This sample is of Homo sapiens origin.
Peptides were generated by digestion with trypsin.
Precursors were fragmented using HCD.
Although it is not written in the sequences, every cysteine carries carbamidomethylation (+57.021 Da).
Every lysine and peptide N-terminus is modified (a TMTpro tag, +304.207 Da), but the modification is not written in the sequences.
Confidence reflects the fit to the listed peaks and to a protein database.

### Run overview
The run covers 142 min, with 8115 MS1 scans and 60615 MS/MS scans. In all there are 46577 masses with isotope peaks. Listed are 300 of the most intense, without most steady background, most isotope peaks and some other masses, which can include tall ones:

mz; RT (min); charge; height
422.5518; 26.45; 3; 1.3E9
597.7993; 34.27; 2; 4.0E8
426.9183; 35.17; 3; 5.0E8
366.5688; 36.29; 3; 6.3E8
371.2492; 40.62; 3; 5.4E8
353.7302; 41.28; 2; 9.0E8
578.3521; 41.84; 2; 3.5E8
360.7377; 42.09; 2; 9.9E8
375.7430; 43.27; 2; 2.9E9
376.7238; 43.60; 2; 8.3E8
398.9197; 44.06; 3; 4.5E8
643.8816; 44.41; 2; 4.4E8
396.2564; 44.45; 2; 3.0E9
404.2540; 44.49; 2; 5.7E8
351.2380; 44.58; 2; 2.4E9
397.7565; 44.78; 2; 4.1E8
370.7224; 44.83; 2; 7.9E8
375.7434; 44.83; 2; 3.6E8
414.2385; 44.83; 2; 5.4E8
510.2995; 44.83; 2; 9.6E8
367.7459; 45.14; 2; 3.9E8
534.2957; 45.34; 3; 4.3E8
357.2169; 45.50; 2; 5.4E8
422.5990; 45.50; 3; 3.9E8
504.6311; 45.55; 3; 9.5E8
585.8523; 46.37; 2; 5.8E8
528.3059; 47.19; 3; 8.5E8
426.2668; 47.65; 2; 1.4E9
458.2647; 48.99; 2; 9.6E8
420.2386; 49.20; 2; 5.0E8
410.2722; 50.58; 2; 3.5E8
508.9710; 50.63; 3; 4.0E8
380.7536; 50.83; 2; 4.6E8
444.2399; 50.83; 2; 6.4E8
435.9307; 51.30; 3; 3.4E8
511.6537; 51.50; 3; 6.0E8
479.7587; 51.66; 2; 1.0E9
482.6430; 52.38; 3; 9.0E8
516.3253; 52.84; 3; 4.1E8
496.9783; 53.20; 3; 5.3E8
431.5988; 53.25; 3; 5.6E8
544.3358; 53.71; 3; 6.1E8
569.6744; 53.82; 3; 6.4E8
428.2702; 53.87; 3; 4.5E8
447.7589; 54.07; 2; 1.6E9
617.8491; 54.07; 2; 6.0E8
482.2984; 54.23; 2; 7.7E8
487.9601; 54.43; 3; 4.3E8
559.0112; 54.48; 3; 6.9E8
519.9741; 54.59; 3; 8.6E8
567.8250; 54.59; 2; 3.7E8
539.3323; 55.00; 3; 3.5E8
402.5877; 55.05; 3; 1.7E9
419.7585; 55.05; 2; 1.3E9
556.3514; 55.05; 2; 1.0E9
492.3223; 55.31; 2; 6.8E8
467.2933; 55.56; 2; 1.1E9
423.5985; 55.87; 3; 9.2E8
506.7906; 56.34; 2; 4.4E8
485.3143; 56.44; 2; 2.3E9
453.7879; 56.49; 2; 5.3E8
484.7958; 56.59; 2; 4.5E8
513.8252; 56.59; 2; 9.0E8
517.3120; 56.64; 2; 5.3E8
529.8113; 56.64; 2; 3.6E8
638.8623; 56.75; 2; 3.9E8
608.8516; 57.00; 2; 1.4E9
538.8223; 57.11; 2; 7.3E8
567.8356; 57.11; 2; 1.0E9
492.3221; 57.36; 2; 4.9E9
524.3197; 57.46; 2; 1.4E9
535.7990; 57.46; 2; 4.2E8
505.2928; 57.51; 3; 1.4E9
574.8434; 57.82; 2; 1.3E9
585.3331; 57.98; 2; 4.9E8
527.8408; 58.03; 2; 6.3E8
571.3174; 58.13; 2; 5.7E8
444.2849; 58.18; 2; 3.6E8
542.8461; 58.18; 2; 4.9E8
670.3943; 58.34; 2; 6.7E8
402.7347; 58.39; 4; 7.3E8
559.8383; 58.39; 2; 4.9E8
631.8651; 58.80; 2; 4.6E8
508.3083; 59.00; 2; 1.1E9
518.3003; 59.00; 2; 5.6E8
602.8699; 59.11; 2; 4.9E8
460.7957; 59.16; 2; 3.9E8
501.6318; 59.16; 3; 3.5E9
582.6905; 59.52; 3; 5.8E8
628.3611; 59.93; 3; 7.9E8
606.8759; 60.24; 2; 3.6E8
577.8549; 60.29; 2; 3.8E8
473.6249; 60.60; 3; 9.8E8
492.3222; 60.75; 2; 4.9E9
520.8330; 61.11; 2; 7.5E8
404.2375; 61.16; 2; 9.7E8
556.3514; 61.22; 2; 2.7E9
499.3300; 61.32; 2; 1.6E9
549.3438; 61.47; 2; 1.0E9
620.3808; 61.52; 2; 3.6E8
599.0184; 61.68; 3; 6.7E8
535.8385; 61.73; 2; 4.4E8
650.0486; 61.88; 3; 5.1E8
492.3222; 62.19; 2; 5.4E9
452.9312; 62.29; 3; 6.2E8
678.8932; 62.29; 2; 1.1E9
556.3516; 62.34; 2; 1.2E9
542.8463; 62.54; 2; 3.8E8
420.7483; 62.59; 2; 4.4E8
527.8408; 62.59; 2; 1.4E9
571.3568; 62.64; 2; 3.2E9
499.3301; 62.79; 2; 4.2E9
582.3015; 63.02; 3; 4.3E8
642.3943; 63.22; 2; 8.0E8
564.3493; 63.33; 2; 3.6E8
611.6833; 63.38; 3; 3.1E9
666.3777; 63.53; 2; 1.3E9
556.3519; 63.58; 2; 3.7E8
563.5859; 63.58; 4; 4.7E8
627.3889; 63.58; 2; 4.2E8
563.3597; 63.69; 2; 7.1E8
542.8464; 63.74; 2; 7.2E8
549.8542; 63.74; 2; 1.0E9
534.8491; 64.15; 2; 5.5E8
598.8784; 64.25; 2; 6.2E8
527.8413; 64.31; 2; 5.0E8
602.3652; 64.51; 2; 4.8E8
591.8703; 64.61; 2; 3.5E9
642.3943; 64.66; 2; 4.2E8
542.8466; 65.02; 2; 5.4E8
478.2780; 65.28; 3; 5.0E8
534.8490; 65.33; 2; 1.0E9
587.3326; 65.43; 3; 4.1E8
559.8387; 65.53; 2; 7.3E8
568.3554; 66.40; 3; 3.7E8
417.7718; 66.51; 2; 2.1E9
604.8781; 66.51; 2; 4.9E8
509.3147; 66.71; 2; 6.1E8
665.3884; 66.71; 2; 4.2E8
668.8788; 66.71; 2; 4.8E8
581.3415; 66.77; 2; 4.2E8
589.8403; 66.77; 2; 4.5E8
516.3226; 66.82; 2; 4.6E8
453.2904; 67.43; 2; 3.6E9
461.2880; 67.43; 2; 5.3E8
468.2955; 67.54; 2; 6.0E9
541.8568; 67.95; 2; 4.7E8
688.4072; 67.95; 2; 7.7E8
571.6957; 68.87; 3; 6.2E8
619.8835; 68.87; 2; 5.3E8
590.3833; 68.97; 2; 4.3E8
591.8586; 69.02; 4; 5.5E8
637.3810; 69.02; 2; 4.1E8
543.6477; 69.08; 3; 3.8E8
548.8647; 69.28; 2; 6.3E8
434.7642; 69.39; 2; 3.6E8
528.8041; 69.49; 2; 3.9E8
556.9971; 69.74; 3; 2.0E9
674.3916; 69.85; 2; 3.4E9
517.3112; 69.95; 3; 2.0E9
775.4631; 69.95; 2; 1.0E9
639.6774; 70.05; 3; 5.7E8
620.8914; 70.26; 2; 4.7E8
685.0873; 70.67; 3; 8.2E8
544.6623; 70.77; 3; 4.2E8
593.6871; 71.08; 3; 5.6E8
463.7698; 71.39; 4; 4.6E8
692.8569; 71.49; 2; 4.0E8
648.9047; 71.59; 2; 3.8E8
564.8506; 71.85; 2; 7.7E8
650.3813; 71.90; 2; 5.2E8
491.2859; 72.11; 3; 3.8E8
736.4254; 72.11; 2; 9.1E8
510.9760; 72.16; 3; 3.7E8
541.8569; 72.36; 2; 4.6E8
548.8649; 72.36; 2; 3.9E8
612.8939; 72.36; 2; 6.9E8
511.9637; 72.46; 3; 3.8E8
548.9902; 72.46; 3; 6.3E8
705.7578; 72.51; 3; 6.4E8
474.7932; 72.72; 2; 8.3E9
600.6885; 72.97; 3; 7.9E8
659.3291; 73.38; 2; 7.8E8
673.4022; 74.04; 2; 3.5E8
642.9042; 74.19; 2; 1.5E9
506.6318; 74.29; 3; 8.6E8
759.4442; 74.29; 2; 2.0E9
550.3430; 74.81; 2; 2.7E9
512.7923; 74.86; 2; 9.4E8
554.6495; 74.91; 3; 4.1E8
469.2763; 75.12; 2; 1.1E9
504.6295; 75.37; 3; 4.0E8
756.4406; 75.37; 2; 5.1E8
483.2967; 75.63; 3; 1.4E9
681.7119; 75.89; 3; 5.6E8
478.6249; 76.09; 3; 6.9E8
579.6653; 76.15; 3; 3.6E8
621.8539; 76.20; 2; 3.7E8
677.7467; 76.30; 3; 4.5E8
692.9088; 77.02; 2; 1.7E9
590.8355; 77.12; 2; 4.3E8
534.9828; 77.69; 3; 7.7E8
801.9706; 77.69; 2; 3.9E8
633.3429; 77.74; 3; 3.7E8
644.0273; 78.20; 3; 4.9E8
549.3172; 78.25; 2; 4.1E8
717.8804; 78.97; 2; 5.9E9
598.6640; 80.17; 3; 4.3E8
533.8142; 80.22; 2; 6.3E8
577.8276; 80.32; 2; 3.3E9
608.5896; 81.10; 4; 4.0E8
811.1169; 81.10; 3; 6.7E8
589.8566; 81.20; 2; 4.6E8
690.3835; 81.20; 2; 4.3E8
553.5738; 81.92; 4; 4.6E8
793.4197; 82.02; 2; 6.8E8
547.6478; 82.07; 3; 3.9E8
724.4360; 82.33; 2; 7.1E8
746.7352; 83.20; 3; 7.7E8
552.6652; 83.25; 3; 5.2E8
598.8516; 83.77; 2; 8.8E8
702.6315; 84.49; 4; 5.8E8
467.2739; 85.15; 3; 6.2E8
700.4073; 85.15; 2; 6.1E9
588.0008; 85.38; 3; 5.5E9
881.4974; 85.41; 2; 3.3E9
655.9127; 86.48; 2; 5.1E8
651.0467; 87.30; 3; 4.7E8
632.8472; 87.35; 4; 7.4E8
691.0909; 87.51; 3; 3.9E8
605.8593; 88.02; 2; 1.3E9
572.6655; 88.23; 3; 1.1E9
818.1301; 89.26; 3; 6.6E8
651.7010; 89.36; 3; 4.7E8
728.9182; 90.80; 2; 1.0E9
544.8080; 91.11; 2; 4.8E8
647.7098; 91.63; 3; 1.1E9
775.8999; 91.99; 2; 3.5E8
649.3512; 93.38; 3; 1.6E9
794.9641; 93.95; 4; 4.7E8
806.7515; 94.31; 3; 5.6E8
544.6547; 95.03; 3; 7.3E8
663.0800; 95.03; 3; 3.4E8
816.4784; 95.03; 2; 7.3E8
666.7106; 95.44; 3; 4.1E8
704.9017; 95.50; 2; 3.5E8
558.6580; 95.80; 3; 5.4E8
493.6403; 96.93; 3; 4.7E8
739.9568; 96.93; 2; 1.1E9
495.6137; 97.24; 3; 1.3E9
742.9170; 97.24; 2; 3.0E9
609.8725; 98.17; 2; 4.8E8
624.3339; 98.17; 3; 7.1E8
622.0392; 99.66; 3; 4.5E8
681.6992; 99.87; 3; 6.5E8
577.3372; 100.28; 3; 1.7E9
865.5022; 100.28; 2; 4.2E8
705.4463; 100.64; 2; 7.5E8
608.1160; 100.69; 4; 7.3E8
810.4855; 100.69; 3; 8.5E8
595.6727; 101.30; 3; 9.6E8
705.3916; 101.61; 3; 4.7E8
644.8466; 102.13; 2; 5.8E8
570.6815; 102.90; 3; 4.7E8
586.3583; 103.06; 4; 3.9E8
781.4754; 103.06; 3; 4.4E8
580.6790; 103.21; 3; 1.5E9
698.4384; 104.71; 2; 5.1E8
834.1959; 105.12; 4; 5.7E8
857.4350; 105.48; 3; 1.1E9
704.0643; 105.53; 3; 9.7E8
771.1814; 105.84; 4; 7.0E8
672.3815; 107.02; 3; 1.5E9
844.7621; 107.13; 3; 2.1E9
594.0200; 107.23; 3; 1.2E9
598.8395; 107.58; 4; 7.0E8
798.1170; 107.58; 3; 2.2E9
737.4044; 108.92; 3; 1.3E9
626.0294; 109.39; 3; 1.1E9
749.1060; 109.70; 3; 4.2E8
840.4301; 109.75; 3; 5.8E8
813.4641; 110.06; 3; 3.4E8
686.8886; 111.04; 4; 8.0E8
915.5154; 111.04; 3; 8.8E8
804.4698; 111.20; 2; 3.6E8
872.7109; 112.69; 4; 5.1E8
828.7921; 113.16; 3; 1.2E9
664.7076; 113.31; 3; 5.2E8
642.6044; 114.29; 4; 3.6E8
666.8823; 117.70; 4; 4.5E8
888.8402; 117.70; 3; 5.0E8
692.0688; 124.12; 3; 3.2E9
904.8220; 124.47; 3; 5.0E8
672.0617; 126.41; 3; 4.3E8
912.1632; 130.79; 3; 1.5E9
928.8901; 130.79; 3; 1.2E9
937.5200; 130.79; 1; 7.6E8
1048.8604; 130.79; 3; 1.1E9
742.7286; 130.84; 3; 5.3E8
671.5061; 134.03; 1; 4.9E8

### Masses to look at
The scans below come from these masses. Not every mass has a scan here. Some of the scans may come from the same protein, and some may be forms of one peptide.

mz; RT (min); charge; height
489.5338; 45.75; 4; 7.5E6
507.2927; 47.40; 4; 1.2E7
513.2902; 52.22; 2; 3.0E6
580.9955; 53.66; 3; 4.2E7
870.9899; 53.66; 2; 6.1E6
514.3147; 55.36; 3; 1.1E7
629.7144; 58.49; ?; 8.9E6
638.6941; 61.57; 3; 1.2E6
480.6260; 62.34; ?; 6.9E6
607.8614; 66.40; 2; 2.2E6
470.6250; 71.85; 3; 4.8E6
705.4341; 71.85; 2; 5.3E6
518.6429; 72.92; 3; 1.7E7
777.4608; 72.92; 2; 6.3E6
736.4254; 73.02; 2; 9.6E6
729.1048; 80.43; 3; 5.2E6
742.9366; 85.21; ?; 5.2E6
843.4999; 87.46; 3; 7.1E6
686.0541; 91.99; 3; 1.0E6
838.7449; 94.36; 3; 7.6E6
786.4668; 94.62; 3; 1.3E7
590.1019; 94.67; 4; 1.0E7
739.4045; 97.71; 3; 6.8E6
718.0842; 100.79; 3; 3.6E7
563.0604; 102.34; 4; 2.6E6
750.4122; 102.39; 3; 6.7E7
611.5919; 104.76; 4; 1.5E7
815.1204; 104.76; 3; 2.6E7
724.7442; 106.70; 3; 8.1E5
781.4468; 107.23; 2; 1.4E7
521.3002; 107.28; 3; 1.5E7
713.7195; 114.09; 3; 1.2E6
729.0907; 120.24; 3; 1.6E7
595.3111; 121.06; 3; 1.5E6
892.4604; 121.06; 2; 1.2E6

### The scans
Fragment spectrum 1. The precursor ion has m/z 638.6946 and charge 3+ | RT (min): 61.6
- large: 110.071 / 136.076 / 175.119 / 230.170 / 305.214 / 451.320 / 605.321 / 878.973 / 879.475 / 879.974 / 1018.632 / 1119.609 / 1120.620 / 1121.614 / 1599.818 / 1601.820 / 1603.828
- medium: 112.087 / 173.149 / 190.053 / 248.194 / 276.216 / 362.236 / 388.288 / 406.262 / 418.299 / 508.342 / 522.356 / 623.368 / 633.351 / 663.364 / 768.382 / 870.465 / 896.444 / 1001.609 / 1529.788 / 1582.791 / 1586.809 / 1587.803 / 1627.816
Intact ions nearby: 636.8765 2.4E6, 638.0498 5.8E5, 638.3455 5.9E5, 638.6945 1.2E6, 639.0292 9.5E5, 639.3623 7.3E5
Interpreted peaks: y1 (175.119) | y6 (1018.632) | b1 (362.236) | b3 (605.321) | b4 (768.382) | b5 (896.444) | y6-NH3 (1001.609) | Imm-R-NH3 (112.087) | Imm-Y (136.076) | cleaved tag (305.214)
Assignment: GNEYQPSNIKR
Confidence in the match: near certain, 99%
From: Large ribosomal subunit protein bL34m (MRPL34, Q9BQ48)

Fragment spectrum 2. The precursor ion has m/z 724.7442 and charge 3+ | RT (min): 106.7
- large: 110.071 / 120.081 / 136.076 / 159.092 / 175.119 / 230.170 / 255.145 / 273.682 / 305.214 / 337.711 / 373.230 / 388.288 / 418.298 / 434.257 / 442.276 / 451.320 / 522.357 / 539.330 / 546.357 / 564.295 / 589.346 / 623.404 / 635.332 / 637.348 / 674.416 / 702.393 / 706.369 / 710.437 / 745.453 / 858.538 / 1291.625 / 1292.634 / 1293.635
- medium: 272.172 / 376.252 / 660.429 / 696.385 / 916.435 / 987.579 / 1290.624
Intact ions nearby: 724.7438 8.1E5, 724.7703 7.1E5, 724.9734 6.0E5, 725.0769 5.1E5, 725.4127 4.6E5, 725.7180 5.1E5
Interpreted peaks: y1 (451.320) | y2 (522.357) | y3 (623.404) | y4 (710.437) | b1 (418.298) | b2 (546.357) | b3 (674.416) | b4 (745.453) | b5 (858.538) | b6 (987.579) | Imm-F (120.081) | cleaved tag (305.214)
Assignment: IQQAIENVDFSTAK
Confidence in the match: near certain, 99%
From: Kinetochore-associated protein 1 (KNTC1, P50748)

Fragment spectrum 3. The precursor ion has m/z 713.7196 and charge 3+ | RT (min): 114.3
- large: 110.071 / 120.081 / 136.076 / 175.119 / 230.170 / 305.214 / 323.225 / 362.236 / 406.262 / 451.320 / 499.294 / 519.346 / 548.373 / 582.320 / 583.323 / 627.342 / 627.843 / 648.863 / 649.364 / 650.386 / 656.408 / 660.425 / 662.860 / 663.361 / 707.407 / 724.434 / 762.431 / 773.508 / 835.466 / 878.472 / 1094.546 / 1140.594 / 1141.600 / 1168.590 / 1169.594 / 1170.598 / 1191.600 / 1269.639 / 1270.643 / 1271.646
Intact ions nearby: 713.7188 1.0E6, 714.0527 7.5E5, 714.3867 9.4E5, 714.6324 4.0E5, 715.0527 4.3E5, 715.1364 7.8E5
Interpreted peaks: y1 (175.119) | y7 (878.472) | y9 (1094.546) | y10 (1191.600) | b1 (406.262) | b2 (519.346) | b3 (650.386) | b4 (707.407) | b5 (835.466) | Imm-Y (136.076) | cleaved tag (305.214)
Assignment: TLMGQIPSEAELNYLR
Confidence in the match: near certain, 99%
From: Band 4.1-like protein 4A (EPB41L4A, Q9HCS5)

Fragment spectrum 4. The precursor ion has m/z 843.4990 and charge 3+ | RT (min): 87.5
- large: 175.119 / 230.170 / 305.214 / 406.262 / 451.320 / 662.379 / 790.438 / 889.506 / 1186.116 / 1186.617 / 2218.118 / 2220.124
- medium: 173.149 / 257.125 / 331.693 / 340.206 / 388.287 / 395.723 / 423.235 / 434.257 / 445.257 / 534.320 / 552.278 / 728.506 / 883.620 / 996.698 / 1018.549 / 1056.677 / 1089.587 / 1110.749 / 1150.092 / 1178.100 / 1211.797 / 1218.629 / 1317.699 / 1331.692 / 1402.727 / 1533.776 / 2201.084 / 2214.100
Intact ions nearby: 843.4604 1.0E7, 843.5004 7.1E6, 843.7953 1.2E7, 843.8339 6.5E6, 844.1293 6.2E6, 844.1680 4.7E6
Interpreted peaks: y1 (451.320) | y2 (883.620) | y3 (996.698) | y4 (1110.749) | y5 (1211.797) | b1 (406.262) | b2 (534.320) | b3 (662.379) | b4 (790.438) | b5 (889.506) | b6 (1018.549) | b7 (1089.587) | b8 (1218.629) | b9 (1317.699) | cleaved tag (305.214)
Assignment: TQQQVEAEVTNIKK
Confidence in the match: near certain, 99%
From: COP9 signalosome complex subunit 7b (COPS7B, Q9H9Q2)
Further peaks fit a co-eluting peptide: EKEMASMKEEFTR (3+), giving y1 (175.119) | y3 (423.235) | y4 (552.278) | y8 (1331.692) | y9 (1402.727) | y10 (1533.776)

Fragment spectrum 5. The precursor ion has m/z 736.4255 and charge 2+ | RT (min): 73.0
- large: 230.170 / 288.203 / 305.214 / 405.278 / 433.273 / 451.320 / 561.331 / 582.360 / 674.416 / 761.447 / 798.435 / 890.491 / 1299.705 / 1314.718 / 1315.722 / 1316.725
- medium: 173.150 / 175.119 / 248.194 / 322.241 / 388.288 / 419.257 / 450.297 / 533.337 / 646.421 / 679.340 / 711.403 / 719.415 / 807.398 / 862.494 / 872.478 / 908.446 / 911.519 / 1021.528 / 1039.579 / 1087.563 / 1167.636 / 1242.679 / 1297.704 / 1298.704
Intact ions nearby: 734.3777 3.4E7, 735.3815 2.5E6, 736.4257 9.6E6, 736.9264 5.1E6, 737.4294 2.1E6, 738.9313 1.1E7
Interpreted peaks: y1 (451.320) | y2 (582.360) | y3 (711.403) | y4 (798.435) | y5 (911.519) | y6 (1039.579) | b1 (433.273) | b2 (561.331) | b3 (674.416) | b4 (761.447) | b5 (890.491) | b6 (1021.528) | b5-H2O (872.478) | a1 (405.278) | a2 (533.337) | a3 (646.421) | a5 (862.494) | cleaved tag (305.214)
Assignment: QQLSEMK
Confidence in the match: near certain, 99%
From: Ribosome-binding protein 1 (RRBP1, Q9P2E9)

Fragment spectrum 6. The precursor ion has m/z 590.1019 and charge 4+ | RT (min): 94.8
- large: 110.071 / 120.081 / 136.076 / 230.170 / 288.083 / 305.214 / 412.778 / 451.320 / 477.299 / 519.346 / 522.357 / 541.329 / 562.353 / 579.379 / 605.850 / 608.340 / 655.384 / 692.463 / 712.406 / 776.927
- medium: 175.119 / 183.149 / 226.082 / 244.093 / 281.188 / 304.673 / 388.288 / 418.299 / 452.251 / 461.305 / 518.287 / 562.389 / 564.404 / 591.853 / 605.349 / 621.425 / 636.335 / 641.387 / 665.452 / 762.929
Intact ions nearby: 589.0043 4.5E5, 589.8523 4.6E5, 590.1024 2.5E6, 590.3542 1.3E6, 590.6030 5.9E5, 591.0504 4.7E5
Interpreted peaks: y1 (451.320) | y2 (579.379) | y3 (692.463) | b2²⁺ (412.778) | b3²⁺ (477.299) | b4²⁺ (541.329) | b5²⁺ (605.850) | b6²⁺ (655.384) | b7²⁺ (712.406) | b8²⁺ (776.927) | y2-NH3 (562.353) | internal NE-H2O (226.082) | internal NE (244.093) | cleaved tag (305.214)
Assignment: SKEQEVNELLQK
Confidence in the match: near certain, 99%
From: Ankycorbin (RAI14, Q9P0K7)

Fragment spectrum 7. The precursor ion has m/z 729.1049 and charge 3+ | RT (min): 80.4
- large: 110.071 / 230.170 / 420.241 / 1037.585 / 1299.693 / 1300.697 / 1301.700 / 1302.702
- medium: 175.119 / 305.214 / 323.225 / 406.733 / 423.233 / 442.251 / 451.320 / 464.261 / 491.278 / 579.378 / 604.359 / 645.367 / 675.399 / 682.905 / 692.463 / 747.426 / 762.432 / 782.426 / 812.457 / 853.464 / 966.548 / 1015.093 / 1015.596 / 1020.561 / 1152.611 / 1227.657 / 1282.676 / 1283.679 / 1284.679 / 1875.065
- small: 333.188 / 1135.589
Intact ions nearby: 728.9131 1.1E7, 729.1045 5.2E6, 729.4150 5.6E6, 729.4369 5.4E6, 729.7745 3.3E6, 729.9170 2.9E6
Interpreted peaks: y1 (451.320) | y2 (579.378) | y3 (692.463) | b8²⁺ (682.905) | b9²⁺ (747.426) | cleaved tag (305.214)
Assignment: AKVGAAEEELQK
Confidence in the match: very likely, 90%
From: Ribosome-binding protein 1 (RRBP1, Q9P2E9)

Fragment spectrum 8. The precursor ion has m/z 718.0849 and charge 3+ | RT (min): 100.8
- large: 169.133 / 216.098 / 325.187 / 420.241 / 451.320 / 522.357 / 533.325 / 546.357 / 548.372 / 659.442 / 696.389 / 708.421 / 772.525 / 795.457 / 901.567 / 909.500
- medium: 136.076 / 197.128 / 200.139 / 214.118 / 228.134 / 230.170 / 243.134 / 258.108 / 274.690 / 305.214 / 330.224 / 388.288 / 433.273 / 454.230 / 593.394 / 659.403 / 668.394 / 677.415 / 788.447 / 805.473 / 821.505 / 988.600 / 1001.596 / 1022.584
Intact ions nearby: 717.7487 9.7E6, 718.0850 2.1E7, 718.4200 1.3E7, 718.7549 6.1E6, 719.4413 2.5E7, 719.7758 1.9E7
Interpreted peaks: y1 (451.320) | y2 (522.357) | y3 (593.394) | y4 (708.421) | y5 (821.505) | b1 (433.273) | b2 (546.357) | b3 (659.442) | b4 (772.525) | b5 (901.567) | b6 (988.600) | internal DAA (258.108) | cleaved tag (305.214)
Assignment: QLLLESQSQLDAAK
Confidence in the match: near certain, 99%
From: Ribosome-binding protein 1 (RRBP1, Q9P2E9)

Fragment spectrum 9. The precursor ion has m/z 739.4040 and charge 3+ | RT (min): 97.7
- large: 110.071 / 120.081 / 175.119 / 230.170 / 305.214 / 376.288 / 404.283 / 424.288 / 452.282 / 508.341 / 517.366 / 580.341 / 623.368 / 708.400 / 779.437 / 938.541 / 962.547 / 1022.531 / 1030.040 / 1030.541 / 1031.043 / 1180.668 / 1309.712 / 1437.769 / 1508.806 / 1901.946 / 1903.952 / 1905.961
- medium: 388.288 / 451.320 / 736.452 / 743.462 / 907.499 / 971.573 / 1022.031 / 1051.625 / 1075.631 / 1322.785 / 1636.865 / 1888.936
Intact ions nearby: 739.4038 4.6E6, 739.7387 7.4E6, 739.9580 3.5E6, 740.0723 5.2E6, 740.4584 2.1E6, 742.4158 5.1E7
Interpreted peaks: y1 (175.119) | y5 (938.541) | y6 (1051.625) | y7 (1180.668) | y8 (1309.712) | y9 (1437.769) | y10 (1508.806) | y11 (1636.865) | b1 (452.282) | b2 (580.341) | b3 (708.400) | b4 (779.437) | b5 (907.499) | a1 (424.288) | Imm-F (120.081) | cleaved tag (305.214)
Assignment: FQQAQEELAEMKR
Confidence in the match: near certain, 99%
From: Ankycorbin (RAI14, Q9P0K7)

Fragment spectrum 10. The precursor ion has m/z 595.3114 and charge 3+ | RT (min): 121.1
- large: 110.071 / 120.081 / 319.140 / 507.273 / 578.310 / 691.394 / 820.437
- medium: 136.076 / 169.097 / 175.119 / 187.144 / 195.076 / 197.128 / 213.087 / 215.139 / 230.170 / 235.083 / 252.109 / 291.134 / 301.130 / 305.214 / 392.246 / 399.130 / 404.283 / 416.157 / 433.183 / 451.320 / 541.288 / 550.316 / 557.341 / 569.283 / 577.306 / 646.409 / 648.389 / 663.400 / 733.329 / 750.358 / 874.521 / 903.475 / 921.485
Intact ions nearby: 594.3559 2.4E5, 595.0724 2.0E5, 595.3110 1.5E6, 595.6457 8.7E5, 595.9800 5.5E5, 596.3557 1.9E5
Interpreted peaks: y2 (319.140) | y3 (433.183) | y6 (750.358) | b1 (392.246) | b2 (507.273) | b3 (578.310) | b4 (691.394) | b5 (820.437) | b6 (921.485) | y2-H2O (301.130) | y3-NH3 (416.157) | y6-NH3 (733.329) | b6-H2O (903.475) | a3 (550.316) | a4 (663.400) | internal TL-CO (187.144) | internal TL-H2O (197.128) | internal TL (215.139) | internal NH (252.109) | Imm-H (110.071) | Imm-F (120.081) | Imm-Y (136.076) | cleaved tag (305.214)
Assignment: SDALETLGFLNHY
Confidence in the match: near certain, 99%
From: Heterogeneous nuclear ribonucleoprotein L (HNRNPL, P14866)

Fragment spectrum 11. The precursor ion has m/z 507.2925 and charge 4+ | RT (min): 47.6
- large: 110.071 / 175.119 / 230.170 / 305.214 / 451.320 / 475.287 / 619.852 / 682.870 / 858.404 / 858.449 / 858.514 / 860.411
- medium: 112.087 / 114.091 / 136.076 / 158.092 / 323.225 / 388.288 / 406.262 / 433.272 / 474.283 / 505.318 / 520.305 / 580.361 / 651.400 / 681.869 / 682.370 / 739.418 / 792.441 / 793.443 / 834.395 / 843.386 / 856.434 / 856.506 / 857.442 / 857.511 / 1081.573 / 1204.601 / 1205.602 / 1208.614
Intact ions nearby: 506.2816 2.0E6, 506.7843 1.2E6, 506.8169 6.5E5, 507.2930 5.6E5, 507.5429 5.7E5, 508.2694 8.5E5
Interpreted peaks: y1 (451.320) | y2 (580.361) | y3 (651.400) | b2 (433.272) | b3 (520.305) | b5²⁺ (505.318) | b7²⁺ (619.852) | Imm-H (110.071) | cleaved tag (305.214)
Assignment: AGSGKNDHAEK
Confidence in the match: near certain, 99%
From: Ran-specific GTPase-activating protein (RANBP1, P43487)

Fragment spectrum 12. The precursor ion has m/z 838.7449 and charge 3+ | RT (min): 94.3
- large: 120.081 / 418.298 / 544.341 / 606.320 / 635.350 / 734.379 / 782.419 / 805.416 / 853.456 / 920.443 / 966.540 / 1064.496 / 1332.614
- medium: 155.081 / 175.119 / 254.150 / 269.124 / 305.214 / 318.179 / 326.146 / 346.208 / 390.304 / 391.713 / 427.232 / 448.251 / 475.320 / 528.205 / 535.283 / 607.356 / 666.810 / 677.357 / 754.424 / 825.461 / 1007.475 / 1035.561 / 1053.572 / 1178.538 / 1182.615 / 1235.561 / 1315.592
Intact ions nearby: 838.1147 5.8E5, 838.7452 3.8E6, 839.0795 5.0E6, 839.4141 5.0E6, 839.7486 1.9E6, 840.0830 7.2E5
Interpreted peaks: y1 (175.119) | y4 (448.251) | y5 (535.283) | y6 (606.320) | y7 (677.357) | y8 (734.379) | y9 (805.416) | y10 (920.443) | y11 (1007.475) | y12 (1064.496) | y13 (1178.538) | y14 (1235.561) | y15 (1332.614) | y15²⁺ (666.810) | b1 (418.298) | b2 (475.320) | b3 (635.350) | b4 (782.419) | b5 (853.456) | b6 (966.540) | b7 (1053.572) | b8 (1182.615) | y15-NH3 (1315.592) | b7-H2O (1035.561) | a1 (390.304) | a3 (607.356) | a4 (754.424) | a5 (825.461) | internal PG (155.081) | internal PGN (269.124) | internal PGNG (326.146) | internal PGNGSD (528.205) | Imm-F (120.081) | cleaved tag (305.214)
Assignment: IGCFALSEPGNGSDAGAASTTAR
Confidence in the match: near certain, 99%
From: Short-chain specific acyl-CoA dehydrogenase, mitochondrial (ACADS, P16219)

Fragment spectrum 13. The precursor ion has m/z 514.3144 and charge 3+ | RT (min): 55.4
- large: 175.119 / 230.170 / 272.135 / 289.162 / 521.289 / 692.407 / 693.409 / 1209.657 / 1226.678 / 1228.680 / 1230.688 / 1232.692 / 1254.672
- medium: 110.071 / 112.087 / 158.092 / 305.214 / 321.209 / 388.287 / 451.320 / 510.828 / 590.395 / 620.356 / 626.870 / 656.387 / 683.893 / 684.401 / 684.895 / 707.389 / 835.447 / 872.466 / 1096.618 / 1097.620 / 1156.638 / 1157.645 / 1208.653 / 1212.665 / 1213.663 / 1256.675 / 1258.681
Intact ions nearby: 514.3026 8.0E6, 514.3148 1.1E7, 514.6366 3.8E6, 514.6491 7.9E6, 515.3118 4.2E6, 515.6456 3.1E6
Interpreted peaks: y1 (175.119) | y6²⁺ (510.828) | b2 (521.289) | b3 (620.356) | b4 (707.389) | b5 (835.447) | y1-NH3 (158.092) | y2-NH3 (590.395) | Imm-R-NH3 (112.087) | cleaved tag (305.214)
Assignment: SEVSQVKR
Confidence in the match: near certain, 99%
From: Ankycorbin (RAI14, Q9P0K7)

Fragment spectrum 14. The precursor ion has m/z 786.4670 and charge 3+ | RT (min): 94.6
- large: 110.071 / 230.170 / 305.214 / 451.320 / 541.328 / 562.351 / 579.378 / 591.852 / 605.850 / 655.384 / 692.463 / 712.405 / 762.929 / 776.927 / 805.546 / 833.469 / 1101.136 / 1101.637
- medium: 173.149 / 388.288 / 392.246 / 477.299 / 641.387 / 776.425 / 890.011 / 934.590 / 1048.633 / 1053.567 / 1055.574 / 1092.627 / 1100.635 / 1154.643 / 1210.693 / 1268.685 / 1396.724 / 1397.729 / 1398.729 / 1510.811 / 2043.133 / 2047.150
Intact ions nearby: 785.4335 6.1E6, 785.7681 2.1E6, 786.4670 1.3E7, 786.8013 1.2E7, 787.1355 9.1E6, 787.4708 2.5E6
The same neutral mass as scan 6, at another charge and at about the same time. Recurring here: that scan's b4²⁺, b5²⁺, b6²⁺, b7²⁺, b8²⁺, y1, y2 and y3.
Interpreted peaks: y1 (451.320) | y2 (579.378) | y3 (692.463) | y4 (805.546) | y5 (934.590) | y6 (1048.633) | b1 (392.246) | b3²⁺ (477.299) | b4²⁺ (541.328) | b5 (1210.693) | b5²⁺ (605.850) | b6²⁺ (655.384) | b7²⁺ (712.405) | b8²⁺ (776.927) | b9²⁺ (833.469) | b10²⁺ (890.011) | y2-NH3 (562.351) | cleaved tag (305.214)
Assignment: SKEQEVNELLQK
Confidence in the match: near certain, 99%
From: Ankycorbin (RAI14, Q9P0K7)

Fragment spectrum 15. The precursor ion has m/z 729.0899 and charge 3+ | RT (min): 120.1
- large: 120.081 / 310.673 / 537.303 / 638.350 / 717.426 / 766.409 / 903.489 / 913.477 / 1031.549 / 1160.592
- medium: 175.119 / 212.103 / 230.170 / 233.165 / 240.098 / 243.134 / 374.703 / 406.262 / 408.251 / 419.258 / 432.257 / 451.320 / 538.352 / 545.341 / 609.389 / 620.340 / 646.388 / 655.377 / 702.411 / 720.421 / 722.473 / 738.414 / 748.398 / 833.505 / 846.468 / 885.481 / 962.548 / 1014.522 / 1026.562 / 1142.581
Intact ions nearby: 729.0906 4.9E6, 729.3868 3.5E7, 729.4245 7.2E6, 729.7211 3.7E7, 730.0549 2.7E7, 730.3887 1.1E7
Interpreted peaks: y1 (451.320) | y2 (538.352) | y3 (609.389) | y4 (722.473) | b4 (720.421) | b5 (833.505) | b6 (962.548) | b4-H2O (702.411)
Assignment: LQSSLESEVSVLASK
Confidence in the match: near certain, 99%
From: Ankycorbin (RAI14, Q9P0K7)
Further peaks fit a co-eluting peptide: TMTQFLEQGEATLSVAR (3+), giving y1 (175.119) | y4 (432.257) | b2 (537.303) | y5 (545.341) | b3 (638.350) | y6 (646.388) | y7 (717.426) | b4 (766.409) | y8 (846.468) | y9 (903.489) | b5 (913.477) | b6 (1026.562) | y10 (1031.549) | y11 (1160.592)

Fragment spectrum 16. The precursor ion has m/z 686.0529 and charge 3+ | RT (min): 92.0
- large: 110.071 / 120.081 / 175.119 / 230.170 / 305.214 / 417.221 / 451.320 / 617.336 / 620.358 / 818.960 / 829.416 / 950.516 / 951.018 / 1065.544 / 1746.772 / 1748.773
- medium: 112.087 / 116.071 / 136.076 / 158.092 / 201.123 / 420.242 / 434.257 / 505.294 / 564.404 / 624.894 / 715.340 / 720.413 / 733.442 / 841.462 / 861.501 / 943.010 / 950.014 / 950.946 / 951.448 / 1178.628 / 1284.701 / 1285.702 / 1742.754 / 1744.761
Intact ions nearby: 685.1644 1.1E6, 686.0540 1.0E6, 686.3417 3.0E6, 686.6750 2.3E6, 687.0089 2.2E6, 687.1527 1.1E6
Interpreted peaks: y1 (175.119) | y5 (617.336) | y7 (829.416) | y14²⁺ (818.960) | b1 (420.242) | b3 (620.358) | b4 (733.442) | b5 (861.501) | b10²⁺ (720.413) | b12²⁺ (841.462) | y1-NH3 (158.092) | y6-NH3 (715.340) | y9-NH3 (1065.544) | y10-NH3 (1178.628) | internal LS (201.123) | Imm-R-NH3 (112.087) | cleaved tag (305.214)
Assignment: DLSIQLPRPDQNVTR
Confidence in the match: near certain, 99%
From: Band 4.1-like protein 4A (EPB41L4A, Q9HCS5)

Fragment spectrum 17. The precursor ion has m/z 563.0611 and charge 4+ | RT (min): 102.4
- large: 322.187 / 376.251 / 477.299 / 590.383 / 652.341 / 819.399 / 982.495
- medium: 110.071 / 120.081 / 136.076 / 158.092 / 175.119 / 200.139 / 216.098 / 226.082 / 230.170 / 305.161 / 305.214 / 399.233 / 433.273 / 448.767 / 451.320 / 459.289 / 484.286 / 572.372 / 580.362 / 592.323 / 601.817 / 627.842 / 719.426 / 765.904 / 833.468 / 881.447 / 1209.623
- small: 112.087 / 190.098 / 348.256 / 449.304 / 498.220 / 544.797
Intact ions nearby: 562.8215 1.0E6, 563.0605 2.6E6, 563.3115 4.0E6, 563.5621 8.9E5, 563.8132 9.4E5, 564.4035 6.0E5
Interpreted peaks: y1 (175.119) | y2 (322.187) | y7 (819.399) | y9²⁺ (544.797) | y10²⁺ (601.817) | y11²⁺ (652.341) | y13²⁺ (765.904) | b1 (376.251) | b2 (477.299) | b3 (590.383) | b4 (719.426) | b5 (833.468) | y1-NH3 (158.092) | y2-NH3 (305.161) | b2-H2O (459.289) | b3-H2O (572.372) | a1 (348.256) | a2 (449.304) | internal TN (216.098) | internal PVGED (498.220) | Imm-R-NH3 (112.087) | Imm-F (120.081) | cleaved tag (305.214)
Assignment: ATLENITNLRPVGEDFR
Confidence in the match: near certain, 99%
From: CXXC motif containing zinc binding protein (CZIB, Q9NWV4)

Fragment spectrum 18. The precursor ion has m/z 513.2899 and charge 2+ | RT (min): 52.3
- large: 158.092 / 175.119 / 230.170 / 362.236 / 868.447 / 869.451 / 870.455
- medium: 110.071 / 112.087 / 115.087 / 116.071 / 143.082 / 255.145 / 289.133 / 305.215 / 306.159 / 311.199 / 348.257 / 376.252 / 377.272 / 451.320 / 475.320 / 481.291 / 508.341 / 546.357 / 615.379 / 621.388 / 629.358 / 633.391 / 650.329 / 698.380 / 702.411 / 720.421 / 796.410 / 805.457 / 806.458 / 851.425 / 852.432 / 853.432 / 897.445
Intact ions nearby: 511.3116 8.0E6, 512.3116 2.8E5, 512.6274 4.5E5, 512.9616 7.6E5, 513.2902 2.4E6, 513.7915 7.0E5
Interpreted peaks: y1 (175.119) | y2 (306.159) | y6 (650.329) | b1 (376.252) | b2 (475.320) | b3 (546.357) | b4 (633.391) | b5 (720.421) | y1-NH3 (158.092) | y2-NH3 (289.133) | b4-H2O (615.379) | b5-H2O (702.411) | a1 (348.257) | Imm-R-NH3 (112.087) | cleaved tag (305.215)
Assignment: AVASSMR
Confidence in the match: near certain, 99%
From: Sorting nexin-7 (SNX7, Q9UNH6)

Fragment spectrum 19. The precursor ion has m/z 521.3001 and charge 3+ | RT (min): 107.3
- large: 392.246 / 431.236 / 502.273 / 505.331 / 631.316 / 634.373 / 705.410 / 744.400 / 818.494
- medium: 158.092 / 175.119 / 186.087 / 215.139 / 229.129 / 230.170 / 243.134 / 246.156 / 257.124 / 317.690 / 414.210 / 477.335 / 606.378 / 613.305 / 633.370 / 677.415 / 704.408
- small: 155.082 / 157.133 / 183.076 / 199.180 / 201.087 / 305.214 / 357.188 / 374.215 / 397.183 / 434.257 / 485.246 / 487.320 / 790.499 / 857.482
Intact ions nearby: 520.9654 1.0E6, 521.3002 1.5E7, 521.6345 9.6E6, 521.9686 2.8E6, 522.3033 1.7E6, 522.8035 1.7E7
Interpreted peaks: y1 (175.119) | y2 (246.156) | y3 (374.215) | y4 (431.236) | y5 (502.273) | y6 (631.316) | y7 (744.400) | y8 (857.482) | b1 (392.246) | b2 (505.331) | b3 (634.373) | b4 (705.410) | b5 (818.494) | y1-NH3 (158.092) | y2-NH3 (229.129) | y3-NH3 (357.188) | y4-NH3 (414.210) | y5-NH3 (485.246) | y6-H2O (613.305) | b2-H2O (487.320) | a2 (477.335) | a3 (606.378) | a4 (677.415) | a5 (790.499) | internal EA-H2O (183.076) | internal GQ (186.087) | internal EA (201.087) | internal IE-CO (215.139) | internal IE (243.134) | internal AGQ (257.124) | cleaved tag (305.214)
Assignment: SIEALLEAGQAR
Confidence in the match: near certain, 99%
From: Ribosome-binding protein 1 (RRBP1, Q9P2E9)

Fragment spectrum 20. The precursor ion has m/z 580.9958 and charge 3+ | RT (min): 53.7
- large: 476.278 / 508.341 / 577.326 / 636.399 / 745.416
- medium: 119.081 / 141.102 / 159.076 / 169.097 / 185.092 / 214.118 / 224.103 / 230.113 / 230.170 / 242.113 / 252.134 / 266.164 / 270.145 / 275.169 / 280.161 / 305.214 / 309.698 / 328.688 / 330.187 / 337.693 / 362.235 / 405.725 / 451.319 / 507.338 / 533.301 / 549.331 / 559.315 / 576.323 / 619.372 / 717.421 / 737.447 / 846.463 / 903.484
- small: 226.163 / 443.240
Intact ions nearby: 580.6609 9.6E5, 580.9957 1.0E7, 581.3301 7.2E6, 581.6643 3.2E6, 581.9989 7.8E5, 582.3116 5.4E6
Interpreted peaks: y1 (451.319) | y1²⁺ (226.163) | y2 (508.341) | y3 (636.399) | y4 (737.447) | b1 (362.235) | b2 (476.278) | b3 (577.326) | b5 (745.416) | b6 (846.463) | b7 (903.484) | y3-NH3 (619.372) | b3-H2O (559.315) | a3 (549.331) | a5 (717.421) | internal PA-CO (141.102) | internal TG (159.076) | internal PA (169.097) | internal TQ (230.113) | internal TPA-H2O (252.134) | internal TPA (270.145) | cleaved tag (305.214)
Assignment: GNTPATGTTQGK
Confidence in the match: near certain, 99%
From: Ribosome-binding protein 1 (RRBP1, Q9P2E9)

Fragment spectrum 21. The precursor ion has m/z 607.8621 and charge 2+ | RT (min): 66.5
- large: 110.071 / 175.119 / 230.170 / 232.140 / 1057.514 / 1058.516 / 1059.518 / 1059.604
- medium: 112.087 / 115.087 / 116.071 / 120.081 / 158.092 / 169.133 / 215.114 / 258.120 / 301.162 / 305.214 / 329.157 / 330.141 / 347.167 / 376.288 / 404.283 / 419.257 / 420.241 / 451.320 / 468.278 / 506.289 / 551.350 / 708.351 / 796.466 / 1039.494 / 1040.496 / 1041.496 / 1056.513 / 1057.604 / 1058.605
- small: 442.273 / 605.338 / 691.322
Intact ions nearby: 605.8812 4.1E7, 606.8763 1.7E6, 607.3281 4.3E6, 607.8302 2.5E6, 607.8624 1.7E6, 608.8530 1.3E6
Interpreted peaks: y1 (175.119) | y8 (796.466) | b1 (419.257) | y1-NH3 (158.092) | Imm-R-NH3 (112.087) | cleaved tag (305.214)
Assignment: NPGVSPLAR
Confidence in the match: very likely, 90%
From: TRPM8 channel-associated factor 1 (TCAF1, Q9Y4C2)

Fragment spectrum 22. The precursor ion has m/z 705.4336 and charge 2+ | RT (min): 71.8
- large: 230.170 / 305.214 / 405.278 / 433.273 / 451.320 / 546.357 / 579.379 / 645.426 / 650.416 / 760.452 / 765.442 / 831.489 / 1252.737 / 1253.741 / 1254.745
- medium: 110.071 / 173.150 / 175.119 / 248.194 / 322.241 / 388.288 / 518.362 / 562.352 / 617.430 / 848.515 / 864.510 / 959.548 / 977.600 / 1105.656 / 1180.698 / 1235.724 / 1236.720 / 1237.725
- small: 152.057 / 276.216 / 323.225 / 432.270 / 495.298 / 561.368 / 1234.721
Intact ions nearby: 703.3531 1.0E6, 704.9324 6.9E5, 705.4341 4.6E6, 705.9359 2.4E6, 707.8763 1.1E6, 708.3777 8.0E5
Interpreted peaks: y1 (451.320) | y2 (579.379) | y3 (650.416) | y4 (765.442) | y5 (864.510) | y6 (977.600) | b1 (433.273) | b2 (546.357) | b3 (645.426) | b4 (760.452) | b5 (831.489) | b6 (959.548) | y2-H2O (561.368) | y2-NH3 (562.352) | a1 (405.278) | a2 (518.362) | a3 (617.430) | cleaved tag (305.214)
Assignment: QLVDAQK
Confidence in the match: near certain, 99%
From: Ankycorbin (RAI14, Q9P0K7)

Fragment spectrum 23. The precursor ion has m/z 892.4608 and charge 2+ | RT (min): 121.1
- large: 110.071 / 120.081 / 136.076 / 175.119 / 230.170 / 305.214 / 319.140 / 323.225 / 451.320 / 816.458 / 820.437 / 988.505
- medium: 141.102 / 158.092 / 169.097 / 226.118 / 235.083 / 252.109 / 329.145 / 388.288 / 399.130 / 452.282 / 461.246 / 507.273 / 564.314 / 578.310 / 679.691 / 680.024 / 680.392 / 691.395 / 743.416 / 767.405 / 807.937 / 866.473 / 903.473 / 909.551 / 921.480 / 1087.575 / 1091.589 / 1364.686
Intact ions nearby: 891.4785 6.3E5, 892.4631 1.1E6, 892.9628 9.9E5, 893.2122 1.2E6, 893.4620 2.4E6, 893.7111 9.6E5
The same neutral mass as scan 10, in a different charge state and at about the same time. Recurring here: that scan's b2, b3, b4, b5, b6 and y2.
Interpreted peaks: y2 (319.140) | b2 (507.273) | b3 (578.310) | b4 (691.395) | b5 (820.437) | b6 (921.480) | b8 (1091.589) | b6-H2O (903.473) | internal NH (252.109) | Imm-H (110.071) | Imm-F (120.081) | Imm-Y (136.076) | cleaved tag (305.214)
Assignment: SDALETLGFLNHY
Confidence in the match: near certain, 99%
From: Heterogeneous nuclear ribonucleoprotein L (HNRNPL, P14866)

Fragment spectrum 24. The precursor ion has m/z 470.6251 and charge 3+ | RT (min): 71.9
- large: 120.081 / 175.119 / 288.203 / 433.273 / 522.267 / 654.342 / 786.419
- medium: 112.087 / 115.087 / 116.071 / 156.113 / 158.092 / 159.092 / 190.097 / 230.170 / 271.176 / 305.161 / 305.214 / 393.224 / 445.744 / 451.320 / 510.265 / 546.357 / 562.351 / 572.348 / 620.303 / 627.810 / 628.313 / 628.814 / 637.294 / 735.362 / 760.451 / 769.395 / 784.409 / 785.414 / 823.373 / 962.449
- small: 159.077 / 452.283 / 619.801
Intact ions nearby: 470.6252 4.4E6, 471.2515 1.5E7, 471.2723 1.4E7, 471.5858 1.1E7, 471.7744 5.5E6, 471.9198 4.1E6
The same neutral mass as scan 22, in a different charge state and at about the same time. Shared peaks include scan 22's b1, b2, b4 and y1.
Interpreted peaks: y1 (451.320) | b1 (433.273) | b2 (546.357) | b4 (760.451) | y2-NH3 (562.351) | cleaved tag (305.214)
Assignment: QLVDAQK
Confidence in the match: very likely, 90%
From: Ankycorbin (RAI14, Q9P0K7)
Further peaks fit a co-eluting peptide: QRWDEAFR (3+), giving y1 (175.119) | y3 (393.224) | y4 (522.267) | y5 (637.294) | y6 (823.373)

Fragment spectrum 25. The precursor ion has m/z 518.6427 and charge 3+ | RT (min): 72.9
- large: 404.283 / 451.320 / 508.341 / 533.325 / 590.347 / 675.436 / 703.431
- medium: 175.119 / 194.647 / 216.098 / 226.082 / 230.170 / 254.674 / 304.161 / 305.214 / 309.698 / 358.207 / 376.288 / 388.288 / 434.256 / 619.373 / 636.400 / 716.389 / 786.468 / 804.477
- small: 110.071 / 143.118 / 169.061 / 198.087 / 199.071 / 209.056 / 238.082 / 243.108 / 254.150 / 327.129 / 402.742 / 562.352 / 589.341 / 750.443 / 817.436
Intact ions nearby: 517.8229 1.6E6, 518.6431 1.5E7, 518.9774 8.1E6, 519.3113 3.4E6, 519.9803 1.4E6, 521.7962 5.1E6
Interpreted peaks: y1 (451.320) | y2 (508.341) | y2²⁺ (254.674) | y3 (636.400) | y4 (750.443) | b1 (404.283) | b2 (533.325) | b3 (590.347) | b4 (703.431) | b5 (804.477) | y3-NH3 (619.373) | b5-H2O (786.468) | a1 (376.288) | a3 (562.352) | a4 (675.436) | internal TN-H2O (198.087) | internal TN (216.098) | internal NQ (243.108) | cleaved tag (305.214)
Assignment: VEGITNQGK
Confidence in the match: near certain, 99%
From: Ribosome-binding protein 1 (RRBP1, Q9P2E9)

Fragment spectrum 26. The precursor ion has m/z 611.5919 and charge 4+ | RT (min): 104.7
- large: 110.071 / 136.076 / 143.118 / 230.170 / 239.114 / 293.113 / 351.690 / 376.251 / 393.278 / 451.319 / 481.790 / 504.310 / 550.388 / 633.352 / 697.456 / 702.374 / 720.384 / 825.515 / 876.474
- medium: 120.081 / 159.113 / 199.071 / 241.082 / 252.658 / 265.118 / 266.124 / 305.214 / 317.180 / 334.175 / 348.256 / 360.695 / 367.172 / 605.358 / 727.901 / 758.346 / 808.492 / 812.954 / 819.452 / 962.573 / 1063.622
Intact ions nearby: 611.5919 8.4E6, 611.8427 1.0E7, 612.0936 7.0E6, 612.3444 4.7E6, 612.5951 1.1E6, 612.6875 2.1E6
Interpreted peaks: y1 (451.319) | y2 (550.388) | y3 (697.456) | y4 (825.515) | y5 (962.573) | y5²⁺ (481.790) | y6 (1063.622) | y9²⁺ (727.901) | y11²⁺ (812.954) | b1 (376.251) | b2 (504.310) | b3 (633.352) | b4 (720.384) | b5 (819.452) | b6 (876.474) | y4-NH3 (808.492) | b4-H2O (702.374) | a1 (348.256) | a3 (605.358) | internal TH (239.114) | internal YE-CO (265.118) | internal HQ (266.124) | internal YE (293.113) | internal GIY (334.175) | internal THQ (367.172) | Imm-H (110.071) | Imm-F (120.081) | Imm-Y (136.076) | cleaved tag (305.214)
Assignment: AQESVGIYEVTHQFVK
Confidence in the match: near certain, 99%
From: CXXC motif containing zinc binding protein (CZIB, Q9NWV4)

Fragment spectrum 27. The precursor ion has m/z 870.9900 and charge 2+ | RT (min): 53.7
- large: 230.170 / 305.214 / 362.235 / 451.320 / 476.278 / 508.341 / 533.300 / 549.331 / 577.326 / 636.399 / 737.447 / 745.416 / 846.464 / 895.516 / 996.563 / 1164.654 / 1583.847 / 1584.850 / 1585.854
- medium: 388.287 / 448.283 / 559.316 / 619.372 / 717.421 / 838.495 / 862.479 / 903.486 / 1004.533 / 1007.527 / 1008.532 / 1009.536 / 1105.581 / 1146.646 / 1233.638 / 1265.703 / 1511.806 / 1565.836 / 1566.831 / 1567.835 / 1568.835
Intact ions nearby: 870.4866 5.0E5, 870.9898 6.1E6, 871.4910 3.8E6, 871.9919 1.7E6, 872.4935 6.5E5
The same neutral mass as scan 20, in a different charge state and at about the same time. Shared peaks include scan 20's b3, b5, b6, b7, y1, y2, y3 and y4.
Interpreted peaks: y1 (451.320) | y2 (508.341) | y3 (636.399) | y4 (737.447) | y5 (838.495) | y6 (895.516) | y7 (996.563) | y9 (1164.654) | y10 (1265.703) | b1 (362.235) | b2 (476.278) | b3 (577.326) | b5 (745.416) | b6 (846.464) | b7 (903.486) | b8 (1004.533) | b9 (1105.581) | b10 (1233.638) | y3-NH3 (619.372) | y9-H2O (1146.646) | b3-H2O (559.316) | a2 (448.283) | a3 (549.331) | a5 (717.421) | precursor-NH3²⁺ (862.479) | cleaved tag (305.214)
Assignment: GNTPATGTTQGK
Confidence in the match: near certain, 99%
From: Ribosome-binding protein 1 (RRBP1, Q9P2E9)

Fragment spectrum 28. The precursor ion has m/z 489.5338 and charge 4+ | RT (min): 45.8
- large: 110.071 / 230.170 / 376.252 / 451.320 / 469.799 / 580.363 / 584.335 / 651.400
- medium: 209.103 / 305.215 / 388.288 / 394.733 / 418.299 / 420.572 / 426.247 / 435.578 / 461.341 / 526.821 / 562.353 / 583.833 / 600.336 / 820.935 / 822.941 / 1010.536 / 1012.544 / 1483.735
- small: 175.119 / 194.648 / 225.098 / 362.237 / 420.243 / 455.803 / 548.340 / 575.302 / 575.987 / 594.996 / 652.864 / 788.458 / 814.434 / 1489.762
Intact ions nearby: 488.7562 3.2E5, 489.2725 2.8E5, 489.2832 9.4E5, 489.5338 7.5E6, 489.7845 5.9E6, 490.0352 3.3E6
Compared with scan 11, this peptide measures about 71.03 Da lighter. Recurring here: that scan's y1, y2 and y3. Moved by the same mass, divided by the ion's charge: scan 11's b2 to 362.237 (b1 here), b5²⁺ to 469.799 (b4²⁺ here), b7²⁺ to 584.335 (b6²⁺ here).
Interpreted peaks: y1 (451.320) | y2 (580.363) | y3 (651.400) | y4 (788.458) | y4²⁺ (394.733) | b1 (362.237) | b4²⁺ (469.799) | b5²⁺ (526.821) | b6²⁺ (584.335) | b7²⁺ (652.864) | b7³⁺ (435.578) | y2-H2O (562.353) | internal HA (209.103) | Imm-H (110.071) | cleaved tag (305.215)
Assignment: GSGKNDHAEK
Confidence in the match: near certain, 99%
From: Ran-specific GTPase-activating protein (RANBP1, P43487)

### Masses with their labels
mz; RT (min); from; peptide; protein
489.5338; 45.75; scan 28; GSGKNDHAEK; RANBP1
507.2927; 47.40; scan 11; AGSGKNDHAEK; RANBP1
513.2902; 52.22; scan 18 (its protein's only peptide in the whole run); AVASSMR; SNX7 (rests on one peptide)
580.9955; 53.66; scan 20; GNTPATGTTQGK; RRBP1
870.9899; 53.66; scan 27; GNTPATGTTQGK; RRBP1
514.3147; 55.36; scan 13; SEVSQVKR; RAI14
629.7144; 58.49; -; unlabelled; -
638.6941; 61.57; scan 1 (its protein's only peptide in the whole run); GNEYQPSNIKR; MRPL34 (rests on one peptide)
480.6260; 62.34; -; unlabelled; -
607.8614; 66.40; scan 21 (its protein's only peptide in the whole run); NPGVSPLAR; TCAF1 (rests on one peptide)
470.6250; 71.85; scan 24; QLVDAQK; RAI14
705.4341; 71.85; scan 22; QLVDAQK; RAI14
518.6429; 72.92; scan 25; VEGITNQGK; RRBP1
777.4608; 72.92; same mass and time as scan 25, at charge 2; VEGITNQGK; RRBP1
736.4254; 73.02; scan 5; QQLSEMK; RRBP1
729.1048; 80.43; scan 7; AKVGAAEEELQK; RRBP1
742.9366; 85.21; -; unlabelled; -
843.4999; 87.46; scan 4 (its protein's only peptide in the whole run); TQQQVEAEVTNIKK; COPS7B (rests on one peptide)
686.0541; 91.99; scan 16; DLSIQLPRPDQNVTR; EPB41L4A
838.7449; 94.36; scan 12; IGCFALSEPGNGSDAGAASTTAR; ACADS
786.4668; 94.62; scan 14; SKEQEVNELLQK; RAI14
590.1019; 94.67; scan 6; SKEQEVNELLQK; RAI14
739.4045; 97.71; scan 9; FQQAQEELAEMKR; RAI14
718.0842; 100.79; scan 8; QLLLESQSQLDAAK; RRBP1
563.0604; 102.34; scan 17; ATLENITNLRPVGEDFR; CZIB
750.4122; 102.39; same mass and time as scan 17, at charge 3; ATLENITNLRPVGEDFR; CZIB
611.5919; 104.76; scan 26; AQESVGIYEVTHQFVK; CZIB
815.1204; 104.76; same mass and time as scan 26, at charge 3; AQESVGIYEVTHQFVK; CZIB
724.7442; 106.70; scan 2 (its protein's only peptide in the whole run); IQQAIENVDFSTAK; KNTC1 (rests on one peptide)
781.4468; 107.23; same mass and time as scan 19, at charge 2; SIEALLEAGQAR; RRBP1
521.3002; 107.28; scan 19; SIEALLEAGQAR; RRBP1
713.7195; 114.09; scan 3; TLMGQIPSEAELNYLR; EPB41L4A
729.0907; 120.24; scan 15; LQSSLESEVSVLASK; RAI14
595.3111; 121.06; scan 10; SDALETLGFLNHY; HNRNPL
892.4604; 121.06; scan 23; SDALETLGFLNHY; HNRNPL

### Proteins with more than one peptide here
- Scans 3 and 16: 2 peptides of Band 4.1-like protein 4A (EPB41L4A, Q9HCS5). These scans cover residues 183-198 and 332-346 of its 686 residues.
- Scans 5, 7, 8, 19, 20, 25 and 27: 6 peptides of Ribosome-binding protein 1 (RRBP1, Q9P2E9). These scans cover residues 189-200, 560-568, 959-970, 1158-1169, 1228-1241 and 1256-1262 of its 1410 residues.
- Scans 6, 9, 13, 14, 15, 22 and 24: 5 peptides of Ankycorbin (RAI14, Q9P0K7). These scans cover residues 718-724, 792-806, 826-833 and 844-868 of its 980 residues.
- Scans 11 and 28: 2 peptides of Ran-specific GTPase-activating protein (RANBP1, P43487). These scans cover residues 169-179 of its 201 residues.
- Scans 17 and 26: 2 peptides of CXXC motif containing zinc binding protein (CZIB, Q9NWV4). These scans cover residues 10-26 and 144-159 of its 160 residues.